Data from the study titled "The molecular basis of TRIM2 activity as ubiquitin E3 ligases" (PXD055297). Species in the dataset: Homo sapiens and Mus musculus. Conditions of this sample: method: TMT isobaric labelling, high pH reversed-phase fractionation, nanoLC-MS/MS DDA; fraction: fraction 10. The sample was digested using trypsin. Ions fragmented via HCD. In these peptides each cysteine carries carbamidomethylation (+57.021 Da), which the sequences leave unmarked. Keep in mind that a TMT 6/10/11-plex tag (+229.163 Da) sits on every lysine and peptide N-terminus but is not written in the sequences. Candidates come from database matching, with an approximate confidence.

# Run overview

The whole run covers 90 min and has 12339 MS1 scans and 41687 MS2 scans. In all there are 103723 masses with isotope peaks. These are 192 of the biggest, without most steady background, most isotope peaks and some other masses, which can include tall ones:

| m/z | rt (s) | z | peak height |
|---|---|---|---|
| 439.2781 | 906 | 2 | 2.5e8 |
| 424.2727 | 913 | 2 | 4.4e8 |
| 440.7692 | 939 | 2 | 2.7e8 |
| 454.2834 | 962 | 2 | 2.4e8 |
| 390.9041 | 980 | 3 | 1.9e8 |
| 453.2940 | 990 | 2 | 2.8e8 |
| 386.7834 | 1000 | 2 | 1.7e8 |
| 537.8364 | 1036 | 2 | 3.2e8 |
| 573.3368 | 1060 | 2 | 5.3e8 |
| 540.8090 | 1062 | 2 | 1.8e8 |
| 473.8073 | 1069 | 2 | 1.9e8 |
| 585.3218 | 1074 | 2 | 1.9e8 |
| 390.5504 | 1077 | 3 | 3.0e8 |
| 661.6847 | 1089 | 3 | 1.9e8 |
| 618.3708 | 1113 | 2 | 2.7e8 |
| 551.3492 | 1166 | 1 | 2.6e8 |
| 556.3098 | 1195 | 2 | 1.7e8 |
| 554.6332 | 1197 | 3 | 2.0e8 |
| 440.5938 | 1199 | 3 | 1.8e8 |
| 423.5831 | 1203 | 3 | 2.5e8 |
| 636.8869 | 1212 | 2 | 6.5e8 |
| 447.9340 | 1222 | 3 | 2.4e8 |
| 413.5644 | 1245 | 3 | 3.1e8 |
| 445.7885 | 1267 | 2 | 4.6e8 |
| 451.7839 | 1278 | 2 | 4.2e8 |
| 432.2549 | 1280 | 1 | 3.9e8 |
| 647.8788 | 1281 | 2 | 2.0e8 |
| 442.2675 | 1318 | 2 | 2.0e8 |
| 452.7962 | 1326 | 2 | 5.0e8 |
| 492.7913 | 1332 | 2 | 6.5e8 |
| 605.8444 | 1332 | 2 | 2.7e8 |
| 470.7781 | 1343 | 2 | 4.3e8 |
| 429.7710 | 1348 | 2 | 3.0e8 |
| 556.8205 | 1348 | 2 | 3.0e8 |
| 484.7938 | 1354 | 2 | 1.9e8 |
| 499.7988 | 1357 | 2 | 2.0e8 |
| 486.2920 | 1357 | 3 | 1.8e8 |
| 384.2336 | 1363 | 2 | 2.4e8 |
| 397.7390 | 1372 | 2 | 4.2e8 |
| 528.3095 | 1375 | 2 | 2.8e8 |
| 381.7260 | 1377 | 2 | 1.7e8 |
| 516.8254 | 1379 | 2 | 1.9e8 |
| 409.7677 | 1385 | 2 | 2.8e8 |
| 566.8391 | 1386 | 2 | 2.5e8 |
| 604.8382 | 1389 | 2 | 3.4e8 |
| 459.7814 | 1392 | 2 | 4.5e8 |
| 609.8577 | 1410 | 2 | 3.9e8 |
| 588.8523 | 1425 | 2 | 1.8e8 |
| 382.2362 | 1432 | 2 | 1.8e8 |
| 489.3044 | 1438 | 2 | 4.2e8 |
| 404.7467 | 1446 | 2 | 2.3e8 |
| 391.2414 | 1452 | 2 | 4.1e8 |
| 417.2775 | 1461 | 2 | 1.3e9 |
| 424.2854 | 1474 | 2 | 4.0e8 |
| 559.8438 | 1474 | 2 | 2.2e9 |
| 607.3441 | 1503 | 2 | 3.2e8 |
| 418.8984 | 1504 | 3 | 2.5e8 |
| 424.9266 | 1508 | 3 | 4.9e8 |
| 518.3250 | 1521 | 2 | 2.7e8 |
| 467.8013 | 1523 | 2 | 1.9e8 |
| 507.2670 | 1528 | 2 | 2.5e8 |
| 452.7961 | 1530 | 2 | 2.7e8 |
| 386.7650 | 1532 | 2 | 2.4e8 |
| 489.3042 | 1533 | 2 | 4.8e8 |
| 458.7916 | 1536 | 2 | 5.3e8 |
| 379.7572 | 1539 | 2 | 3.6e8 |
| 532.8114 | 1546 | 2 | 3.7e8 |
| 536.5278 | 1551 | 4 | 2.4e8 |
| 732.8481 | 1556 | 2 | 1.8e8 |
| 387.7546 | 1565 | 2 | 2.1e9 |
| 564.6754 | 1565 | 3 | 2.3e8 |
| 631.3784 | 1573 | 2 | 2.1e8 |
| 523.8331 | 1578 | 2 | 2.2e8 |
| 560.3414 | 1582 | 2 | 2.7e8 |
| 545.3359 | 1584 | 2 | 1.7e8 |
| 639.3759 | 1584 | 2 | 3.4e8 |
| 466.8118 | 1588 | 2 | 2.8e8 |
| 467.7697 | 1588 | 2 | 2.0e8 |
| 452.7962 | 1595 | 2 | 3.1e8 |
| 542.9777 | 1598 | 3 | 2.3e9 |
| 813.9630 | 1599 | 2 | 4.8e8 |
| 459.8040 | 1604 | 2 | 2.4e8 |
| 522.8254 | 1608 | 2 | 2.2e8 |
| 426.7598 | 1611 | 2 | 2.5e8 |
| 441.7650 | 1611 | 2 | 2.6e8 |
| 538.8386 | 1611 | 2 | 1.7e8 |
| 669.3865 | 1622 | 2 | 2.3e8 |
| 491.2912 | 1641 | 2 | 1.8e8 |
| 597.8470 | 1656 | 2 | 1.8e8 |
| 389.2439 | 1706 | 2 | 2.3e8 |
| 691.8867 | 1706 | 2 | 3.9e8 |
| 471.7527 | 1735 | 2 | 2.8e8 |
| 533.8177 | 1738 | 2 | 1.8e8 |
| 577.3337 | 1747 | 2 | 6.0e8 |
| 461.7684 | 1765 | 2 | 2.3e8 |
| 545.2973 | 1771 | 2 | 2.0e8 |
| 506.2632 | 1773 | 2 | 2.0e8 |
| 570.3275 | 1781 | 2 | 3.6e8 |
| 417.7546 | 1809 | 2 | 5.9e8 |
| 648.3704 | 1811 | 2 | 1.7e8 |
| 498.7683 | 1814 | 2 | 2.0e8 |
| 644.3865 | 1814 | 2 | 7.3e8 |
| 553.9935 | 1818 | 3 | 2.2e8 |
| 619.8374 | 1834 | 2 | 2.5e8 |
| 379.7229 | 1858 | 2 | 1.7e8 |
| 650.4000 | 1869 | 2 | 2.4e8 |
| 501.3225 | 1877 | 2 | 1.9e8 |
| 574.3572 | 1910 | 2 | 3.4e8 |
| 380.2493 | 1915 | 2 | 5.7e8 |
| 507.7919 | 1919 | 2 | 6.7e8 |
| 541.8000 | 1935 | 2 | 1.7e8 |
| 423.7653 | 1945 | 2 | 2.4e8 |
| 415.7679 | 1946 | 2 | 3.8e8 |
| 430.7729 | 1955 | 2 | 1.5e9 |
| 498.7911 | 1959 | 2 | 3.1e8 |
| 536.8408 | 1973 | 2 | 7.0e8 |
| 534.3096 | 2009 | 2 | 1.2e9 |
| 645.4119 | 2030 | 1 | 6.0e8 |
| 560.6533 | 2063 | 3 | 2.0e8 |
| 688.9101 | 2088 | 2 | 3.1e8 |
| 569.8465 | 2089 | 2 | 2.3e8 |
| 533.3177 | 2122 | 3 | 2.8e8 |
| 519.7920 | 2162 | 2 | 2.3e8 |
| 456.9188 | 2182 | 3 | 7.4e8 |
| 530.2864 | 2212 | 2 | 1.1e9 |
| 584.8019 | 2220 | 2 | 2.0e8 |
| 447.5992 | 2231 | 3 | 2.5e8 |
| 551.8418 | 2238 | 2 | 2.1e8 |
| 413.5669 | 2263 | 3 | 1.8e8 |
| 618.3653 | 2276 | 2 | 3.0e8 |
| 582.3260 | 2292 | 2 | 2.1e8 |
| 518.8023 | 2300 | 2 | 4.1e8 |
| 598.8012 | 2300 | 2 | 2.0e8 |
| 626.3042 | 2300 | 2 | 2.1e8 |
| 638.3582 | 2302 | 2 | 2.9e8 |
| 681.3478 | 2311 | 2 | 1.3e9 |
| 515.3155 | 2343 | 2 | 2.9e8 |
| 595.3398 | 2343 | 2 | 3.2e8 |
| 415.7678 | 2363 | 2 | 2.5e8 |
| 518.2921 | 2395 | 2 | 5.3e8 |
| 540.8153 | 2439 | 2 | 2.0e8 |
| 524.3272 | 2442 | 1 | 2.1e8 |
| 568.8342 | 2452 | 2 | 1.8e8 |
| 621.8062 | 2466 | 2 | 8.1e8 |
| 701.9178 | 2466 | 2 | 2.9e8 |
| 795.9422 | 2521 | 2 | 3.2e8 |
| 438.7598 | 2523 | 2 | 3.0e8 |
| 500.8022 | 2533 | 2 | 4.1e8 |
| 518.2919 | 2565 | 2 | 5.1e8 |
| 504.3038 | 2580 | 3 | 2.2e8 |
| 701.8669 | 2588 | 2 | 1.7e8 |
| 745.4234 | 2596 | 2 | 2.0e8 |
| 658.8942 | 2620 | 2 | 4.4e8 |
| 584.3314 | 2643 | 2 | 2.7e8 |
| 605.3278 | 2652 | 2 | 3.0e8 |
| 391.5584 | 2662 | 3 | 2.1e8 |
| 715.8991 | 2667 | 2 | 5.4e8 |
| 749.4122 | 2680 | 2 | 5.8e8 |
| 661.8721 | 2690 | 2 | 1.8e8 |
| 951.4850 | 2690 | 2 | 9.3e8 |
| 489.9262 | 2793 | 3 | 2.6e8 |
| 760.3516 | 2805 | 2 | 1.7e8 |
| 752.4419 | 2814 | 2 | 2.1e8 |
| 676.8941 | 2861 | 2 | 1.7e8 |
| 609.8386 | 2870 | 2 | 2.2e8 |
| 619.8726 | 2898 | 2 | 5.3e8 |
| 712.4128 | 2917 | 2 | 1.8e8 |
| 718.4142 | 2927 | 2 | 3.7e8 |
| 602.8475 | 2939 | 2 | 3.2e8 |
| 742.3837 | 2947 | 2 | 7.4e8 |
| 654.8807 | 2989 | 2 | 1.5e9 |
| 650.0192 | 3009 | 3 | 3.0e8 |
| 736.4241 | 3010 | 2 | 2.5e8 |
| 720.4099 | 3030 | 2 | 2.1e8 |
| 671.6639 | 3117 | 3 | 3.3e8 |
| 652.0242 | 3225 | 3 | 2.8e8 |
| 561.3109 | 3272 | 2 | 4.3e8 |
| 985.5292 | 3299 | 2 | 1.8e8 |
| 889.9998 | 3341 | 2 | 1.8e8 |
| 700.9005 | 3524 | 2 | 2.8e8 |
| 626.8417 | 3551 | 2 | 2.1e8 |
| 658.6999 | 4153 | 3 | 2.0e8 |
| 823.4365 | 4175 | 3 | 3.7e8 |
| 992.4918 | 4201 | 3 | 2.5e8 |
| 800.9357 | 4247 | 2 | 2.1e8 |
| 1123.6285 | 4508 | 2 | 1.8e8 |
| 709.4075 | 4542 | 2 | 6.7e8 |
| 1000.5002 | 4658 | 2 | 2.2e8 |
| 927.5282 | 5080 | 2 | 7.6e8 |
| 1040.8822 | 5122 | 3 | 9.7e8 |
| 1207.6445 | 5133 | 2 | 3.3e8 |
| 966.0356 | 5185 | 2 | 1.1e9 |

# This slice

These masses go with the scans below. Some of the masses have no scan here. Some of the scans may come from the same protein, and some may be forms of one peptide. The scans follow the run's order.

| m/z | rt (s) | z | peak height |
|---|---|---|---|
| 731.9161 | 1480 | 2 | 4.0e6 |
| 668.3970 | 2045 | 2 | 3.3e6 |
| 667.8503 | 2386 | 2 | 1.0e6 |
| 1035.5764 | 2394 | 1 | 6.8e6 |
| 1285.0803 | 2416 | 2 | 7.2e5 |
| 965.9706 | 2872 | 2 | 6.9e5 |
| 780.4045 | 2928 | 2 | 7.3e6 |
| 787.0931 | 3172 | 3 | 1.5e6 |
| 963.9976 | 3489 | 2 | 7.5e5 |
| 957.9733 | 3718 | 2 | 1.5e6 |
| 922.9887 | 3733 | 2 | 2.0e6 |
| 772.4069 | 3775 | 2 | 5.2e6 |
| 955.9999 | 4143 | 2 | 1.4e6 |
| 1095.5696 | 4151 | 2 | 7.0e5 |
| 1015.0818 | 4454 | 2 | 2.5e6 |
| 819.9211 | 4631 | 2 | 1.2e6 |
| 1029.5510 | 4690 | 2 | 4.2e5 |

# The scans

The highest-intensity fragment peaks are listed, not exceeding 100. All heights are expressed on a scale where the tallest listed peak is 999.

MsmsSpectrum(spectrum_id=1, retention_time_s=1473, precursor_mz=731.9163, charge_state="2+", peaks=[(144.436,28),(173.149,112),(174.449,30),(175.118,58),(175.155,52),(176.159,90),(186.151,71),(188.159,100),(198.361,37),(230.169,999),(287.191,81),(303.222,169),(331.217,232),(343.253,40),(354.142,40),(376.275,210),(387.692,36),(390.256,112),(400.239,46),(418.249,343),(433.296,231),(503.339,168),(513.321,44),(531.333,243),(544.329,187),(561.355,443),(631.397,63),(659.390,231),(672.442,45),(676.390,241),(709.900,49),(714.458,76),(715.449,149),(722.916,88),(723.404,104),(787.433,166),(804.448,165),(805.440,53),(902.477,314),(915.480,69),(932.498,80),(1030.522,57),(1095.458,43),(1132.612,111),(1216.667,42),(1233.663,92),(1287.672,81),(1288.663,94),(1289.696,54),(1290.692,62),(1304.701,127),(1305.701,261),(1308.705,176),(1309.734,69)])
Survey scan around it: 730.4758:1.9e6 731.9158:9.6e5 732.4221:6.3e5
First choice: TSLQQDQGK (firm, 99%)
Protein: E3 ubiquitin-protein ligase MYCBP2 (Mycbp2, Q7TPH6)
Annotation: 376.275 [y1], 433.296 [y2], 561.355 [y3], 932.498 [y6], 1132.612 [y8], 331.217 [b1], 418.249 [b2], 531.333 [b3], 659.390 [b4], 902.477 [b6], 544.329 [y3-NH3], 915.480 [y6-NH3], 400.239 [b2-H2O], 513.321 [b3-H2O], 303.222 [a1], 390.256 [a2], 503.339 [a3], 631.397 [a4], 722.916 [p-H2O^2+], 723.404 [p-NH3^2+], 230.169 [cleaved tag]

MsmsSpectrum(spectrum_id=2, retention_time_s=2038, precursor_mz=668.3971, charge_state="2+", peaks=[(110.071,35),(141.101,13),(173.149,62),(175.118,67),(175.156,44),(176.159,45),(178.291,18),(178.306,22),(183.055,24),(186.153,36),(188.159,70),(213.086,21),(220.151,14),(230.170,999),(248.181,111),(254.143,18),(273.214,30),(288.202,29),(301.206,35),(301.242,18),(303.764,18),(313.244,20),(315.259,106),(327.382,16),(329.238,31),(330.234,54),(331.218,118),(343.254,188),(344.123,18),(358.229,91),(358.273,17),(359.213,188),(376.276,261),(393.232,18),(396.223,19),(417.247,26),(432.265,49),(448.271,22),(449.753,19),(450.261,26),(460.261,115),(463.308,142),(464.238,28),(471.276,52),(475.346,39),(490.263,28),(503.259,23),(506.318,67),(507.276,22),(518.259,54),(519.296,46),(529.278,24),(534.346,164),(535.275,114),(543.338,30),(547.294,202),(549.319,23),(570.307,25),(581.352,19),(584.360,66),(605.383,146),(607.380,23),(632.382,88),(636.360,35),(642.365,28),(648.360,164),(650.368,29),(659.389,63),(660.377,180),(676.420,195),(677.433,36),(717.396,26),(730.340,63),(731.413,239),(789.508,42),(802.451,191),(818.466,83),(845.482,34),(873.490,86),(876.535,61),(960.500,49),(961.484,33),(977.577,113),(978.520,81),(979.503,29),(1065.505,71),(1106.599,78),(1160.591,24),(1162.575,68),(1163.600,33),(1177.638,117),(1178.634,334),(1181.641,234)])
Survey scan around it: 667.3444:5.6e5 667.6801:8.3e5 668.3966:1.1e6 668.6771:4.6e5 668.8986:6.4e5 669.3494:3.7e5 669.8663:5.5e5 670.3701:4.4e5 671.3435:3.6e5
First choice: ETSLAAASK (firm, 99%)
Protein: E3 ubiquitin-protein ligase MYCBP2 (Mycbp2, Q7TPH6)
Annotation: 376.276 [y1], 463.308 [y2], 534.346 [y3], 605.383 [y4], 676.420 [y5], 789.508 [y6], 876.535 [y7], 977.577 [y8], 359.213 [b1], 460.261 [b2], 547.294 [b3], 660.377 [b4], 731.413 [b5], 802.451 [b6], 873.490 [b7], 529.278 [b3-H2O], 642.365 [b4-H2O], 331.218 [a1], 432.265 [a2], 519.296 [a3], 632.382 [a4], 659.389 [p-H2O^2+], 230.170 [cleaved tag]

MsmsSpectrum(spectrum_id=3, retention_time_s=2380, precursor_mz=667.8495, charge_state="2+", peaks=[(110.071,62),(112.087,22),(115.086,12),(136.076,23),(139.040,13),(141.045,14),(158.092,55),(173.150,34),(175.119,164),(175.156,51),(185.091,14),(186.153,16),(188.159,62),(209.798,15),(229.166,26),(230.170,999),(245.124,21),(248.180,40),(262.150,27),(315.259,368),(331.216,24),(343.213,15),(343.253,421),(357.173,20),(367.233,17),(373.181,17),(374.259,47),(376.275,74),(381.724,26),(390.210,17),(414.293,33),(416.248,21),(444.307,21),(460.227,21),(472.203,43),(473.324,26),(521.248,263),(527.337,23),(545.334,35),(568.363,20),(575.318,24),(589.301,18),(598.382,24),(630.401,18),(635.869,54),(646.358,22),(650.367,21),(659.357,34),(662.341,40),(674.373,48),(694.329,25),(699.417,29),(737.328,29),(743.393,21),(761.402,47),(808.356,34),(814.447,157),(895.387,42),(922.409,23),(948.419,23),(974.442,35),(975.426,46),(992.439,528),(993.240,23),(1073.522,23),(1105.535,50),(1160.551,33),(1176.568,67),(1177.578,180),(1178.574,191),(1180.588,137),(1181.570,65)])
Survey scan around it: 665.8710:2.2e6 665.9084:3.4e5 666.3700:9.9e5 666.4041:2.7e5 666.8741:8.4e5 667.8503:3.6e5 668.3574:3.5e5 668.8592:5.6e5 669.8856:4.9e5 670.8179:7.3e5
First choice: LPSATDMQSR (firm, 99%)
Protein: E3 ubiquitin-protein ligase MYCBP2 (Mycbp2, Q7TPH6)
Annotation: 175.119 [y1], 262.150 [y2], 390.210 [y3], 521.248 [y4], 737.328 [y6], 808.356 [y7], 895.387 [y8], 992.439 [y9], 343.253 [b1], 527.337 [b3], 598.382 [b4], 699.417 [b5], 814.447 [b6], 158.092 [y1-NH3], 245.124 [y2-NH3], 373.181 [y3-NH3], 974.442 [y9-H2O], 975.426 [y9-NH3], 315.259 [a1], 185.091 [PS internal], 357.173 [PSAT internal], 472.203 [PSATD internal], 112.087 [immonium R-NH3], 230.170 [cleaved tag]

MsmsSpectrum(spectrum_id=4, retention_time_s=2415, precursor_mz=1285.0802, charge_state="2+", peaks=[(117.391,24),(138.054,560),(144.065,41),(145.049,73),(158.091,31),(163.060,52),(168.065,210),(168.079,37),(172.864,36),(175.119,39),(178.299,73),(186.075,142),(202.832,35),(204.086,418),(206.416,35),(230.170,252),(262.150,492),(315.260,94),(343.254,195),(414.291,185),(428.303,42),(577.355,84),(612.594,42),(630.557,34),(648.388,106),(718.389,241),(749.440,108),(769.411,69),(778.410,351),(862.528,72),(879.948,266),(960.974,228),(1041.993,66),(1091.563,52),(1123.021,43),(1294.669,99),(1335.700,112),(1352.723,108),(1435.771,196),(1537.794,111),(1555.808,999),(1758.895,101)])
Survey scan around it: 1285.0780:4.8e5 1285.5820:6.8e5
First choice: LAYATIN[+1216.4229]DSR (good, 90%)
Protein: A-type potassium channel modulatory protein DPP6 (Dpp6, Q9Z218)
Annotation: 175.119 [y1], 262.150 [y2], 343.254 [b1], 414.291 [b2], 577.355 [b3], 648.388 [b4], 749.440 [b5], 862.528 [b6], 158.091 [y1-NH3], 315.260 [a1], 138.054 [HexNAc fragment], 144.065 [HexNAc fragment], 168.065 [HexNAc-2H2O], 186.075 [HexNAc-H2O], 204.086 [HexNAc], 778.410 [Y1^2+], 879.948 [Y2^2+], 960.974 [Y3^2+], 1123.021 [Y5^2+], 1555.808 [Y1], 1758.895 [Y2], 230.170 [cleaved tag]

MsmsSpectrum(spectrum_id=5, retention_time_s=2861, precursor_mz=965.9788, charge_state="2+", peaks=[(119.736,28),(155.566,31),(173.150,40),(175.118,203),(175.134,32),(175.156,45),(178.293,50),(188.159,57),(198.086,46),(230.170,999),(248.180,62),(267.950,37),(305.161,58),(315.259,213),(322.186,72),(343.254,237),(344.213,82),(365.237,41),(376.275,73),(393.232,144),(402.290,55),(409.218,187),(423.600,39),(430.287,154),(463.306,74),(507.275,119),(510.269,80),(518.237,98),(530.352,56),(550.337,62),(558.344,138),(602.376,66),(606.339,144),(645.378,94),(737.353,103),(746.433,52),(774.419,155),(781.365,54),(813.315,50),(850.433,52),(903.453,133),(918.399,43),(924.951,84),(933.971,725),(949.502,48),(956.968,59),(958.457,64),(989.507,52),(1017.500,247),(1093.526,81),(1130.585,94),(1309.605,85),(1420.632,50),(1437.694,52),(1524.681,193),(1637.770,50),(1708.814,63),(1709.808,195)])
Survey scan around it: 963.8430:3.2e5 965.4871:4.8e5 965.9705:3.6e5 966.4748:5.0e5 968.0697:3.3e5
First choice: LSQSEENISGM[+15.9949]TSFR (good, 90%)
Protein: E3 ubiquitin-protein ligase MYCBP2 (Mycbp2, Q7TPH6)
Annotation: 175.118 [y1], 322.186 [y2], 409.218 [y3], 510.269 [y4], 343.254 [b1], 430.287 [b2], 558.344 [b3], 645.378 [b4], 774.419 [b5], 903.453 [b6], 1017.500 [b7], 1130.585 [b8], 305.161 [y2-NH3], 737.353 [y7-CH4SO], 1093.526 [y10-CH4SO], 1309.605 [y12-CH4SO], 1524.681 [y14-CH4SO], 315.259 [a1], 402.290 [a2], 530.352 [a3], 989.507 [a7], 933.971 [p-CH4SO^2+], 956.968 [p-H2O^2+], 230.170 [cleaved tag]

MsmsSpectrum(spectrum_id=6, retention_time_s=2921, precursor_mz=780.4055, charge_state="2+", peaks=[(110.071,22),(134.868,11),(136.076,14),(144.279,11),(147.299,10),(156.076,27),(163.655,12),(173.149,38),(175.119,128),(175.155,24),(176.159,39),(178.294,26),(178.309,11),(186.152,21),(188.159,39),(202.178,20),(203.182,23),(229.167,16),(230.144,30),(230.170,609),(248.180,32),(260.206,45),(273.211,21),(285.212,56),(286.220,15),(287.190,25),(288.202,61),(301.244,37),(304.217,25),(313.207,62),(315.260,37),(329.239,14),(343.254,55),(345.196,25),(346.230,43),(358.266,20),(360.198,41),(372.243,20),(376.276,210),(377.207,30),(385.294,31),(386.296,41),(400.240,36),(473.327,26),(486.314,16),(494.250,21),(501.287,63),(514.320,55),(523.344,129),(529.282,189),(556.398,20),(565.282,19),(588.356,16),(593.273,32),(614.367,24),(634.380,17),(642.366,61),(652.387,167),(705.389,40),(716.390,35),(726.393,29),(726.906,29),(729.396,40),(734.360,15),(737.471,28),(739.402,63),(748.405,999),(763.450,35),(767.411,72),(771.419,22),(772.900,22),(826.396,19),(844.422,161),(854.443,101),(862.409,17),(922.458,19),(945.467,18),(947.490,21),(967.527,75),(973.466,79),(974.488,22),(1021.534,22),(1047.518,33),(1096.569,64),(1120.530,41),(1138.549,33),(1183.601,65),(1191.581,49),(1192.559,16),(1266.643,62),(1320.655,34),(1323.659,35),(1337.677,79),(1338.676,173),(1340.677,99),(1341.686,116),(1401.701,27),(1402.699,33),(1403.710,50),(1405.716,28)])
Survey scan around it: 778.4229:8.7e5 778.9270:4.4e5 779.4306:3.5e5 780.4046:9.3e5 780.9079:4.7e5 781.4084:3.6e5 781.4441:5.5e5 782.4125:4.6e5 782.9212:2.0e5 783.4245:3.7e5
First choice: M[+15.9949]SEISDEFK (firm, 99%)
Protein: Coatomer subunit gamma-1 (Copg1, Q9QZE5)
Annotation: 376.276 [y1], 523.344 [y2], 652.387 [y3], 767.411 [y4], 854.443 [y5], 967.527 [y6], 1096.569 [y7], 1183.601 [y8], 377.207 [b1], 593.273 [b3], 358.266 [y1-H2O], 634.380 [y3-H2O], 400.240 [b2-CH4SO], 529.282 [b3-CH4SO], 642.366 [b4-CH4SO], 729.396 [b5-CH4SO], 844.422 [b6-CH4SO], 973.466 [b7-CH4SO], 1120.530 [b8-CH4SO], 565.282 [a3], 748.405 [p-CH4SO^2+], 230.170 [cleaved tag]

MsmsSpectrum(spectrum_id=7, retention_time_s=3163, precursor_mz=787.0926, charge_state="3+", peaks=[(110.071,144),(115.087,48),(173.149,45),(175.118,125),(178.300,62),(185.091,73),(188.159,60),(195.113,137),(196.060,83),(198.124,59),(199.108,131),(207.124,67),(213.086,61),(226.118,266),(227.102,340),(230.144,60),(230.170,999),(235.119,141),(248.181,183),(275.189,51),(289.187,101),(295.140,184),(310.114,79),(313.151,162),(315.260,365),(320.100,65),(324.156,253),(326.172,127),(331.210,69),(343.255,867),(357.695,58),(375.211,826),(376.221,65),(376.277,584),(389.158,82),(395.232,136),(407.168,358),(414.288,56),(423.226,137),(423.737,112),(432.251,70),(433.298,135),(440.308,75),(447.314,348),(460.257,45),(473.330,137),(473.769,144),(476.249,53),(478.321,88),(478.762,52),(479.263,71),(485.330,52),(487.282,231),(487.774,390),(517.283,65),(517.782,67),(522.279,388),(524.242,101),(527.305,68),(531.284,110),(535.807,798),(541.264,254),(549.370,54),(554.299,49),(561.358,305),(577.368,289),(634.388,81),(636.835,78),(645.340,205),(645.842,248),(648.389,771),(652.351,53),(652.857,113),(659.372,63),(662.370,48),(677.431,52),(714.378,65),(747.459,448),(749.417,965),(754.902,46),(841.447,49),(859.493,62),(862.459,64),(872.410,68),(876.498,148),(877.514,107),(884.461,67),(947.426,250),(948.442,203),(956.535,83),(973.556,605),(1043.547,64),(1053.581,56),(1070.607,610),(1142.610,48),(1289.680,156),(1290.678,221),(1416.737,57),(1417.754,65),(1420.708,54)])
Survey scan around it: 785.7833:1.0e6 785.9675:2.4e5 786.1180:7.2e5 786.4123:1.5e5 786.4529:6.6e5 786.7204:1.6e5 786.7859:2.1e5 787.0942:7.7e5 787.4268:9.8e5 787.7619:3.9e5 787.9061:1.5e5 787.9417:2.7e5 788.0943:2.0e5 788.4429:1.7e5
First choice: IPHGDPQSLDPPEVSNAK (firm, 99%)
Protein: A-type potassium channel modulatory protein DPP6 (Dpp6, Q9Z218)
Annotation: 376.277 [y1], 447.314 [y2], 561.358 [y3], 648.389 [y4], 747.459 [y5], 876.498 [y6], 973.556 [y7], 487.282 [y7^2+], 1070.607 [y8], 535.807 [y8^2+], 343.255 [b1], 440.308 [b2], 577.368 [b3], 289.187 [b3^2+], 634.388 [b4], 749.417 [b5], 375.211 [b5^2+], 423.737 [b6^2+], 531.284 [b8^2+], 1289.680 [b10], 645.340 [b10^2+], 956.535 [y7-NH3], 1053.581 [y8-NH3], 478.762 [b7-H2O^2+], 1043.547 [b8-H2O], 522.279 [b8-H2O^2+], 315.260 [a1], 549.370 [a3], 185.091 [DP-CO internal], 195.113 [PP internal], 198.124 [PQ-CO internal], 199.108 [PE-CO internal], 207.124 [PH-CO internal], 213.086 [DP internal], 226.118 [PQ internal], 227.102 [PE internal], 235.119 [PH internal], 295.140 [PQS-H2O internal], 310.114 [HGD internal], 313.151 [PQS internal], 324.156 [PPE internal], 326.172 [LDP internal], 407.168 [PHGD internal], 423.226 [LDPP internal], 541.264 [PQSLD internal], 110.071 [immonium H], 230.170 [cleaved tag], 645.842 [b10^2+ M+1], 1290.678 [b10 M+1]

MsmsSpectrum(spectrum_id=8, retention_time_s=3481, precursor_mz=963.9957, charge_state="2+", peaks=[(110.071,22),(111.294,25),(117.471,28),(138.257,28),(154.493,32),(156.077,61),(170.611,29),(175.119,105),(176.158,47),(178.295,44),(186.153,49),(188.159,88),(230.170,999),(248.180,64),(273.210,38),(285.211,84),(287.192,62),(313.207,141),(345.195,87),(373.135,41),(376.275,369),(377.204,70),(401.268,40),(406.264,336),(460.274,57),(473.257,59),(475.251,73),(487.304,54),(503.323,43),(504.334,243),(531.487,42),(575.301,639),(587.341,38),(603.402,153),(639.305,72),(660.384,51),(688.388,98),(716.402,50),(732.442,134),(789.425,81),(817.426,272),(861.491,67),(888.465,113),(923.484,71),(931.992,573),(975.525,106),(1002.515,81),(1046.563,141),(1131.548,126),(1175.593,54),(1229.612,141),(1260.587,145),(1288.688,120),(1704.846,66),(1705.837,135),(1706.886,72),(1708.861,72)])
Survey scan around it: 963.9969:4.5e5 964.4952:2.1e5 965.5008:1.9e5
First choice: M[+15.9949]FDLEANEEVQK (firm, 99%)
Protein: A-type potassium channel modulatory protein DPP6 (Dpp6, Q9Z218)
Annotation: 376.275 [y1], 504.334 [y2], 603.402 [y3], 732.442 [y4], 861.491 [y5], 975.525 [y6], 1046.563 [y7], 1175.593 [y8], 1288.688 [y9], 377.204 [b1], 639.305 [b3], 487.304 [y2-NH3], 460.274 [b2-CH4SO], 575.301 [b3-CH4SO], 688.388 [b4-CH4SO], 817.426 [b5-CH4SO], 888.465 [b6-CH4SO], 1131.548 [b8-CH4SO], 1260.587 [b9-CH4SO], 931.992 [p-CH4SO^2+], 373.135 [NEE internal], 230.170 [cleaved tag]

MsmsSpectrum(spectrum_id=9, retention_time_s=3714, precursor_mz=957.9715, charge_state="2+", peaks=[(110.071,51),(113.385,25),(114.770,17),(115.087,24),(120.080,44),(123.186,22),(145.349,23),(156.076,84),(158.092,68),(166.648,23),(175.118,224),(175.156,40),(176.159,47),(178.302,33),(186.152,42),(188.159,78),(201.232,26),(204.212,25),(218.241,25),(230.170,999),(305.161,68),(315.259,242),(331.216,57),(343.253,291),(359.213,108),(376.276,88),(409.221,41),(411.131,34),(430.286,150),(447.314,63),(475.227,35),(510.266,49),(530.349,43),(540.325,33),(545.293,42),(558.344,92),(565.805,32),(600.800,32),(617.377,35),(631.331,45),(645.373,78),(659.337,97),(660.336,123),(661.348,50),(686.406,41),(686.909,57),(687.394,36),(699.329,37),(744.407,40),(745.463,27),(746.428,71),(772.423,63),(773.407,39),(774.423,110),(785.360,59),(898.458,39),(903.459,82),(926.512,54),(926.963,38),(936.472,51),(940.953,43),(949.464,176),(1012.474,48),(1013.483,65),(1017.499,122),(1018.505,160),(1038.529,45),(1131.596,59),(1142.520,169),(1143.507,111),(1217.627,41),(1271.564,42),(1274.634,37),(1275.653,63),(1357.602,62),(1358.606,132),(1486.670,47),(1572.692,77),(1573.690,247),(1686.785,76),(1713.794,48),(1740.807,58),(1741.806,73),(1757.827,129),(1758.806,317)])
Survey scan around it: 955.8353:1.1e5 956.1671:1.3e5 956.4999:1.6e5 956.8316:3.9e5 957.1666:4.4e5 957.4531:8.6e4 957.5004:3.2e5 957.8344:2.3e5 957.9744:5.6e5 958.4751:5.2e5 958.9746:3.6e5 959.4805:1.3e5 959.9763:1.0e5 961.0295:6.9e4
Against scan 5, the neutral mass is about 16.01 Da lighter. The peaks in common include that scan's b3, b4, b5, b6, b7, y1, y3 and y4.
First choice: LSQSEENISGMTSFR (firm, 99%)
Protein: E3 ubiquitin-protein ligase MYCBP2 (Mycbp2, Q7TPH6)
Annotation: 175.118 [y1], 409.221 [y3], 510.266 [y4], 785.360 [y7], 1012.474 [y9], 1357.602 [y12], 1572.692 [y14], 343.253 [b1], 430.286 [b2], 558.344 [b3], 645.373 [b4], 774.423 [b5], 903.459 [b6], 1017.499 [b7], 1217.627 [b9], 1274.634 [b10], 1740.807 [b14], 158.092 [y1-NH3], 305.161 [y2-NH3], 540.325 [b3-H2O], 315.259 [a1], 530.349 [a3], 617.377 [a4], 746.428 [a5], 949.464 [p-NH3^2+], 120.080 [immonium F], 230.170 [cleaved tag], 1741.806 [b14 M+1]

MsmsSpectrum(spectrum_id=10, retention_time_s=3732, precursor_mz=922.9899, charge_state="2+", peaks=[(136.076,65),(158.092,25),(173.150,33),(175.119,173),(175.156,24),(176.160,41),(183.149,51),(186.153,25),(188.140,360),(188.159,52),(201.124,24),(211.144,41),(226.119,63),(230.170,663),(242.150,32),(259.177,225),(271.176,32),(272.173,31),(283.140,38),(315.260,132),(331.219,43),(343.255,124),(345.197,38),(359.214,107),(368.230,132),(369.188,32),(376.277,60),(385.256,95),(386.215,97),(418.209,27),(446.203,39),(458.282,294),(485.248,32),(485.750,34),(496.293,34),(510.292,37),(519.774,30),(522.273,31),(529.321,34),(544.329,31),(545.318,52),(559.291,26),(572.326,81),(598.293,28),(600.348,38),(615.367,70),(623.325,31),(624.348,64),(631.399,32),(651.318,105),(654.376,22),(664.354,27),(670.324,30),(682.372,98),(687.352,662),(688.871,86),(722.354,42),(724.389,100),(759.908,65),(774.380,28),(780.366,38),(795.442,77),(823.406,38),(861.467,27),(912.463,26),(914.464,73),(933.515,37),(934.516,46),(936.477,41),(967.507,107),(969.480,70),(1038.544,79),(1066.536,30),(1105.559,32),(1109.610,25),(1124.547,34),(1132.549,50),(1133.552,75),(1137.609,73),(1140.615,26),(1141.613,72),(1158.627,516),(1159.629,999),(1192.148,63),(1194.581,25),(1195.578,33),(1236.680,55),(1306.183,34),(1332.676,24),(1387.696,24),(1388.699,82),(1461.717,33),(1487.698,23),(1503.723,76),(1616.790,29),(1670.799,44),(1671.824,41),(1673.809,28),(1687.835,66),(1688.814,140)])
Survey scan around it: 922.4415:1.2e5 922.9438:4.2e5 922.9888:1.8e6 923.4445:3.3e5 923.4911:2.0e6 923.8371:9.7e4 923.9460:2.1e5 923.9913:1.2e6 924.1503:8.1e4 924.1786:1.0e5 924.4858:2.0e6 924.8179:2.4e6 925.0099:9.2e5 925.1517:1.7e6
First choice: LDNDPQGYLSQPLR (firm, 99%)
Protein: E3 ubiquitin-protein ligase MYCBP2 (Mycbp2, Q7TPH6)
Annotation: 175.119 [y1], 385.256 [y3], 600.348 [y5], 933.515 [y8], 1158.627 [y10], 1387.696 [y12], 343.255 [b1], 458.282 [b2], 572.326 [b3], 687.352 [b4], 912.463 [b6], 969.480 [b7], 1132.549 [b8], 1332.676 [b10], 158.092 [y1-NH3], 271.176 [y2-NH3], 368.230 [y3-NH3], 496.293 [y4-NH3], 1140.615 [y10-H2O], 670.324 [b4-NH3], 315.260 [a1], 544.329 [a3], 283.140 [PQG internal], 446.203 [PQGY internal], 559.291 [PQGYL internal], 136.076 [immonium Y], 230.170 [cleaved tag]

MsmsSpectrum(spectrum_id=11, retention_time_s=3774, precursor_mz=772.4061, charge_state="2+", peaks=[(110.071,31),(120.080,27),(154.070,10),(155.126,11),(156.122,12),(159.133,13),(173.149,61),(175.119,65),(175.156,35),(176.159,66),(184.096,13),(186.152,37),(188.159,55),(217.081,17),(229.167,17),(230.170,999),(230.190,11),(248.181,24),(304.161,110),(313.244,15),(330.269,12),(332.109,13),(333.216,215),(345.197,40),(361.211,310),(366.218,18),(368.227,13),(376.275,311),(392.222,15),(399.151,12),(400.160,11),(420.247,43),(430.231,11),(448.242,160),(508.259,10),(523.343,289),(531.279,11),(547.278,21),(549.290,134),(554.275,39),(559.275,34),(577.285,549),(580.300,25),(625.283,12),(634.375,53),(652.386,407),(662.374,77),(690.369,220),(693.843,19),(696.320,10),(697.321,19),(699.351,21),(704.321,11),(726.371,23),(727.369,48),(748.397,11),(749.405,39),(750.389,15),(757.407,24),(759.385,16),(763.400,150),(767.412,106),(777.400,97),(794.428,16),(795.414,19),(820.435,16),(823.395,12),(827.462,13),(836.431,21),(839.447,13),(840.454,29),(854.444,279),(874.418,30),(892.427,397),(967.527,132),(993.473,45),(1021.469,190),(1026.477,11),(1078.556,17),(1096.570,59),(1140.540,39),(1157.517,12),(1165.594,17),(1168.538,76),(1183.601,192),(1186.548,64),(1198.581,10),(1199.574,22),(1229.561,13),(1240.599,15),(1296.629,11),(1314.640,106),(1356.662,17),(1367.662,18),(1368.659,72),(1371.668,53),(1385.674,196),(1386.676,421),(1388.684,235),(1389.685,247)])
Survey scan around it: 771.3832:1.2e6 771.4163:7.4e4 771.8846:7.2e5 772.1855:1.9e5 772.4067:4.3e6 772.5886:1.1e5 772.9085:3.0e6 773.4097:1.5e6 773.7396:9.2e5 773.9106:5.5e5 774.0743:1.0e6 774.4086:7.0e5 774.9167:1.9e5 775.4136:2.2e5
Compared with scan 6, this peptide measures about 16.00 Da lighter. Recurring here: that scan's y1, y2, y3, y4, y5, y6, y7 and y8. Shifted by that mass: that scan's b1 to 361.211, b3 to 577.285.
First choice: MSEISDEFK (firm, 99%)
Protein: Coatomer subunit gamma-1 (Copg1, Q9QZE5)
Annotation: 376.275 [y1], 523.343 [y2], 652.386 [y3], 767.412 [y4], 854.444 [y5], 967.527 [y6], 1096.570 [y7], 1183.601 [y8], 361.211 [b1], 448.242 [b2], 577.285 [b3], 690.369 [b4], 777.400 [b5], 892.427 [b6], 1021.469 [b7], 1168.538 [b8], 634.375 [y3-H2O], 749.405 [y4-H2O], 750.389 [y4-NH3], 836.431 [y5-H2O], 1078.556 [y7-H2O], 1165.594 [y8-H2O], 430.231 [b2-H2O], 559.275 [b3-H2O], 759.385 [b5-H2O], 874.418 [b6-H2O], 333.216 [a1], 420.247 [a2], 549.290 [a3], 662.374 [a4], 993.473 [a7], 1140.540 [a8], 763.400 [p-H2O^2+], 217.081 [SE internal], 332.109 [SDE internal], 120.080 [immonium F], 230.170 [cleaved tag]

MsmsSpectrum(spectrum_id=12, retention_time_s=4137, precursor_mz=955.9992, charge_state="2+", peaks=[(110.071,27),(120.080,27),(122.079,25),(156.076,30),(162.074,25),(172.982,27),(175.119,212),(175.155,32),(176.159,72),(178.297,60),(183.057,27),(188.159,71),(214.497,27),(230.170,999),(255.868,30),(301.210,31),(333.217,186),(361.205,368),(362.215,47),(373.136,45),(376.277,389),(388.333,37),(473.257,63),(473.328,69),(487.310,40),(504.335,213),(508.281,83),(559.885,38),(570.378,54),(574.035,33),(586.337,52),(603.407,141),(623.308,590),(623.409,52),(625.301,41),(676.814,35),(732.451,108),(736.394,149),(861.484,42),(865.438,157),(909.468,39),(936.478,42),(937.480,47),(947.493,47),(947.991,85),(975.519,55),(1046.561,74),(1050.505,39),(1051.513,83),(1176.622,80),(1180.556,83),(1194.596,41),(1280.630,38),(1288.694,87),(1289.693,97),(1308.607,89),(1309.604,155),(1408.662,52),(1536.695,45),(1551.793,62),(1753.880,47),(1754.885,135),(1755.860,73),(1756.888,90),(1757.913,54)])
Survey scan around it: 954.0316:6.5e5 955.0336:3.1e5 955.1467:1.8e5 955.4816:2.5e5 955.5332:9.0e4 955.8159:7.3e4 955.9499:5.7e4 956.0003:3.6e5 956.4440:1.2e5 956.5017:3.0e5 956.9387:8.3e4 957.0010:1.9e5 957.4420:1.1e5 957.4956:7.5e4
Against scan 8, the neutral mass is about 15.99 Da lighter. The peaks in common include that scan's y1, y2, y3, y4, y5, y6, y7 and y9. Moved by the same mass: scan 8's b1 to 361.205, b3 to 623.308.
First choice: MFDLEANEEVQK (firm, 99%)
Protein: A-type potassium channel modulatory protein DPP6 (Dpp6, Q9Z218)
Annotation: 376.277 [y1], 504.335 [y2], 603.407 [y3], 732.451 [y4], 861.484 [y5], 975.519 [y6], 1046.561 [y7], 1288.694 [y9], 361.205 [b1], 508.281 [b2], 623.308 [b3], 736.394 [b4], 865.438 [b5], 936.478 [b6], 1050.505 [b7], 1308.607 [b9], 487.310 [y2-NH3], 333.217 [a1], 947.493 [p-NH3^2+], 373.136 [NEE internal], 120.080 [immonium F], 230.170 [cleaved tag], 937.480 [b6 M+1], 947.991 [p-NH3^2+ M+1], 1289.693 [y9 M+1]

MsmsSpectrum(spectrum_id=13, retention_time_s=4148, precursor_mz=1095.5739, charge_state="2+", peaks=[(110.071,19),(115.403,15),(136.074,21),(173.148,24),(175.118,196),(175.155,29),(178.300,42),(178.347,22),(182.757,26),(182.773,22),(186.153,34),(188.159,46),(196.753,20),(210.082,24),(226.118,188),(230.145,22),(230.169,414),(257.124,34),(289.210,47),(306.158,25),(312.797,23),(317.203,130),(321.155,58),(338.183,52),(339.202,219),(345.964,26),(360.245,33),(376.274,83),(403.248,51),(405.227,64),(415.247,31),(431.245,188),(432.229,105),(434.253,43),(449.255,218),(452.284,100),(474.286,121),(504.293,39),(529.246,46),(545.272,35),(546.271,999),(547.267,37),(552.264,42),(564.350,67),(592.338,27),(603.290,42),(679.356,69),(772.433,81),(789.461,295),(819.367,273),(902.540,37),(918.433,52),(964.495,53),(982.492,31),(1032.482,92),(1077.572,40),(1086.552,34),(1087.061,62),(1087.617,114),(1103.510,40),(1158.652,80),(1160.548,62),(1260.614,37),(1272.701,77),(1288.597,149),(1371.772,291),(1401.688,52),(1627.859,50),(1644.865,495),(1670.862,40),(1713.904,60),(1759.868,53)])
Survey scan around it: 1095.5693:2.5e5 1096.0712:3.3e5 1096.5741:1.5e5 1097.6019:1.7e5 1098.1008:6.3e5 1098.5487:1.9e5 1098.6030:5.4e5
First choice: SNN[+0.9840]GTDVNAGQIPQLLYR (firm, 99%)
Protein: E3 ubiquitin-protein ligase MYCBP2 (Mycbp2, Q7TPH6)
Annotation: 175.118 [y1], 338.183 [y2], 564.350 [y4], 789.461 [y6], 902.540 [y7], 1087.617 [y9], 1158.652 [y10], 1272.701 [y11], 1371.772 [y12], 1644.865 [y15], 1759.868 [y16], 317.203 [b1], 431.245 [b2], 546.271 [b3], 603.290 [b4], 819.367 [b6], 918.433 [b7], 1032.482 [b8], 1103.510 [b9], 1160.548 [b10], 1288.597 [b11], 1401.688 [b12], 321.155 [y2-NH3], 772.433 [y6-NH3], 1627.859 [y15-NH3], 529.246 [b3-NH3], 289.210 [a1], 403.248 [a2], 1086.552 [p-H2O^2+], 1087.061 [p-NH3^2+], 226.118 [PQ internal], 257.124 [AGQ internal], 339.202 [QIP internal], 452.284 [IPQL internal], 136.074 [immonium Y], 230.169 [cleaved tag]

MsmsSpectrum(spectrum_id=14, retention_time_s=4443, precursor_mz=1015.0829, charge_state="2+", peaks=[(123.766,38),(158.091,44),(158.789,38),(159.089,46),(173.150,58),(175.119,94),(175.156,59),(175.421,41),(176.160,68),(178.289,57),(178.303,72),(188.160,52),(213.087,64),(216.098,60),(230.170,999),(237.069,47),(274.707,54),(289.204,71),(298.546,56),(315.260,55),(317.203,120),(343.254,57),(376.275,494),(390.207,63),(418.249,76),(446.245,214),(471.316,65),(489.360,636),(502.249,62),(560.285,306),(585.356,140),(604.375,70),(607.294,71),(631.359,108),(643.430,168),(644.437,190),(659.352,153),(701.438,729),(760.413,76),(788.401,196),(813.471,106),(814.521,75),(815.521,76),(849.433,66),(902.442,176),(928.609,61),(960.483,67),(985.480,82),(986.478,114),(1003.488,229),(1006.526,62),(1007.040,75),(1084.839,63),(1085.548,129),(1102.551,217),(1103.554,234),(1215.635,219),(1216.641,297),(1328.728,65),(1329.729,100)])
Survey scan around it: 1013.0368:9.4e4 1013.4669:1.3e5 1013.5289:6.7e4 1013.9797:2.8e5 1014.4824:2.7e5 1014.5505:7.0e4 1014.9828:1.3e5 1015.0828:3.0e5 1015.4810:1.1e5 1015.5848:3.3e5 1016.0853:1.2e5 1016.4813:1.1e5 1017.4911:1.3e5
First choice: SENVENTVIIPDIK (firm, 99%)
Protein: E3 ubiquitin-protein ligase MYCBP2 (Mycbp2, Q7TPH6)
Annotation: 376.275 [y1], 489.360 [y2], 604.375 [y3], 701.438 [y4], 814.521 [y5], 317.203 [b1], 446.245 [b2], 560.285 [b3], 659.352 [b4], 788.401 [b5], 902.442 [b6], 1003.488 [b7], 1102.551 [b8], 1215.635 [b9], 1328.728 [b10], 985.480 [b7-H2O], 986.478 [b7-NH3], 1085.548 [b8-NH3], 289.204 [a1], 418.249 [a2], 631.359 [a4], 213.087 [PD internal], 216.098 [NT internal], 230.170 [cleaved tag], 815.521 [y5 M+1], 1103.554 [b8 M+1], 1216.641 [b9 M+1], 1329.729 [b10 M+1]

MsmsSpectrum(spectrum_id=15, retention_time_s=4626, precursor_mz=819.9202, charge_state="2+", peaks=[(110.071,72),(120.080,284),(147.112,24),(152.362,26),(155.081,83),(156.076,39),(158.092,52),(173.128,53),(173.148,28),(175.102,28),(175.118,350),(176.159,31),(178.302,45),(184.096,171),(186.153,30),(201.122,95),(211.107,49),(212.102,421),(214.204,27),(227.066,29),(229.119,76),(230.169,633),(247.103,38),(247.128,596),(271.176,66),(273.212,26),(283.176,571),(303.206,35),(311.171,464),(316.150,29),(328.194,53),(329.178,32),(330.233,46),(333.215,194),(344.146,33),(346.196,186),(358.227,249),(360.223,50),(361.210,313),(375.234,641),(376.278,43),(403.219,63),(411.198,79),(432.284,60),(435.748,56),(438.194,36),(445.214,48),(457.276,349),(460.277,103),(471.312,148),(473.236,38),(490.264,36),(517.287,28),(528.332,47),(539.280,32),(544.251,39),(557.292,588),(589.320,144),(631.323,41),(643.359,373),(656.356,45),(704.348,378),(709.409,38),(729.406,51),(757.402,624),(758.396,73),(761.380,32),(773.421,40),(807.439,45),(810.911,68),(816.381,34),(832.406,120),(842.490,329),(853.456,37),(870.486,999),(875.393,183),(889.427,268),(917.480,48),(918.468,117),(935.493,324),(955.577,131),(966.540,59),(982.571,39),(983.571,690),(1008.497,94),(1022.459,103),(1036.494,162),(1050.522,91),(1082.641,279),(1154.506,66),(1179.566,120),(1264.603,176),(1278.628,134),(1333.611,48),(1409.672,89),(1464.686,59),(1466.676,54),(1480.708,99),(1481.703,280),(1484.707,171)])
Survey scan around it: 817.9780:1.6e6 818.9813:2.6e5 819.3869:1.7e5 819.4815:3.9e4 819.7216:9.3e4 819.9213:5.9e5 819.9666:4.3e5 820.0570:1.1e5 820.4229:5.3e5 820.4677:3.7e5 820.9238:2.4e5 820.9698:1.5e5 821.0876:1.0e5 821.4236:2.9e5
First choice: MVEDQGFLDSLR (firm, 99%)
Protein: AP-2 complex subunit beta (Ap2b1, Q9DBG3)
Annotation: 175.118 [y1], 375.234 [y3], 490.264 [y4], 807.439 [y7], 935.493 [y8], 1050.522 [y9], 1179.566 [y10], 1278.628 [y11], 361.210 [b1], 460.277 [b2], 589.320 [b3], 704.348 [b4], 832.406 [b5], 889.427 [b6], 1036.494 [b7], 1264.603 [b9], 158.092 [y1-NH3], 271.176 [y2-NH3], 473.236 [y4-NH3], 917.480 [y8-H2O], 918.468 [y8-NH3], 333.215 [a1], 432.284 [a2], 1008.497 [a7], 810.911 [p-H2O^2+], 316.150 [LDS internal], 344.146 [VED internal], 120.080 [immonium F], 230.169 [cleaved tag]

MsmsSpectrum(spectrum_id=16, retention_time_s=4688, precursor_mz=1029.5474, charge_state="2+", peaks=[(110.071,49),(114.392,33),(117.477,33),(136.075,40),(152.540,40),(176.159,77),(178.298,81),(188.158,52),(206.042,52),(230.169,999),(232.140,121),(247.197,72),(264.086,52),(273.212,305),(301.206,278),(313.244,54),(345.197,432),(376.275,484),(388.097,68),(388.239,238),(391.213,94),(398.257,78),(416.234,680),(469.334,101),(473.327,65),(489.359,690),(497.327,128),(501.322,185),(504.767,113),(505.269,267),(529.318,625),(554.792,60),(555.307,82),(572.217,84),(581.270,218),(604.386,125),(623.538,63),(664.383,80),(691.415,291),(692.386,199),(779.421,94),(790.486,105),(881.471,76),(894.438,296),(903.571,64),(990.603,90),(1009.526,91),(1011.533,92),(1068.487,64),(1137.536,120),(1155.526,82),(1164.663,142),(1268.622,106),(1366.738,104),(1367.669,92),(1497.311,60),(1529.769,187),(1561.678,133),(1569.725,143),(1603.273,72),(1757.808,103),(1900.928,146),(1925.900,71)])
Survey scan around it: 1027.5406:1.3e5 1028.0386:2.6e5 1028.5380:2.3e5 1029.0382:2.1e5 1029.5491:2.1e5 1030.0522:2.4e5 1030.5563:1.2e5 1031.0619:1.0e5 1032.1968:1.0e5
First choice: DAIYSDSSSLVSDLK (good, 90%)
Protein: E3 ubiquitin-protein ligase MYCBP2 (Mycbp2, Q7TPH6)
Annotation: 376.275 [y1], 489.359 [y2], 604.386 [y3], 691.415 [y4], 790.486 [y5], 903.571 [y6], 990.603 [y7], 1164.663 [y9], 1366.738 [y11], 1529.769 [y12], 345.197 [b1], 416.234 [b2], 529.318 [b3], 692.386 [b4], 779.421 [b5], 894.438 [b6], 1068.487 [b8], 1155.526 [b9], 1268.622 [b10], 1367.669 [b11], 1569.725 [b13], 1137.536 [b9-H2O], 388.239 [a2], 501.322 [a3], 664.383 [a4], 136.075 [immonium Y], 230.169 [cleaved tag]

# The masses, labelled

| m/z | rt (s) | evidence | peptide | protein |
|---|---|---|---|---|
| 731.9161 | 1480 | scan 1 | TSLQQDQGK | Mycbp2 |
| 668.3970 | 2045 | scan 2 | ETSLAAASK | Mycbp2 |
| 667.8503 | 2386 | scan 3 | LPSATDMQSR | Mycbp2 |
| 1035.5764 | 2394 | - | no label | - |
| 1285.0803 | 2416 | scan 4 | LAYATIN[+1216.4229]DSR | Dpp6 |
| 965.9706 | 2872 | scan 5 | LSQSEENISGM[+15.9949]TSFR | Mycbp2 |
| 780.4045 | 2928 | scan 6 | M[+15.9949]SEISDEFK | Copg1 |
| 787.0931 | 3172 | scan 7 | IPHGDPQSLDPPEVSNAK | Dpp6 |
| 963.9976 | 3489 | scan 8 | M[+15.9949]FDLEANEEVQK | Dpp6 |
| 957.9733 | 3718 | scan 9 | LSQSEENISGMTSFR | Mycbp2 |
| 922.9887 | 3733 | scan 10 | LDNDPQGYLSQPLR | Mycbp2 |
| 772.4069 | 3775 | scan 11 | MSEISDEFK | Copg1 |
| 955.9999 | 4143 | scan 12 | MFDLEANEEVQK | Dpp6 |
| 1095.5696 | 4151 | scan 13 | SNN[+0.9840]GTDVNAGQIPQLLYR | Mycbp2 |
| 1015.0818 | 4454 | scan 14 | SENVENTVIIPDIK | Mycbp2 |
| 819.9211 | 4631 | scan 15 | MVEDQGFLDSLR | Ap2b1 |
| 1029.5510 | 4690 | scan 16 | DAIYSDSSSLVSDLK | Mycbp2 |

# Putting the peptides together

- Scans 1, 2, 3, 5, 9, 10, 13, 14 and 16: 8 peptides of E3 ubiquitin-protein ligase MYCBP2 (Mycbp2, Q7TPH6). These scans cover residues 127-140, 165-173, 665-679, 1159-1168, 1368-1385, 1520-1533, 1642-1656 and 2315-2323 of its 4749 residues.
- Scans 4, 7, 8 and 12: 3 peptides of A-type potassium channel modulatory protein DPP6 (Dpp6, Q9Z218). These scans cover residues 163-180, 252-261 and 512-523 of its 804 residues.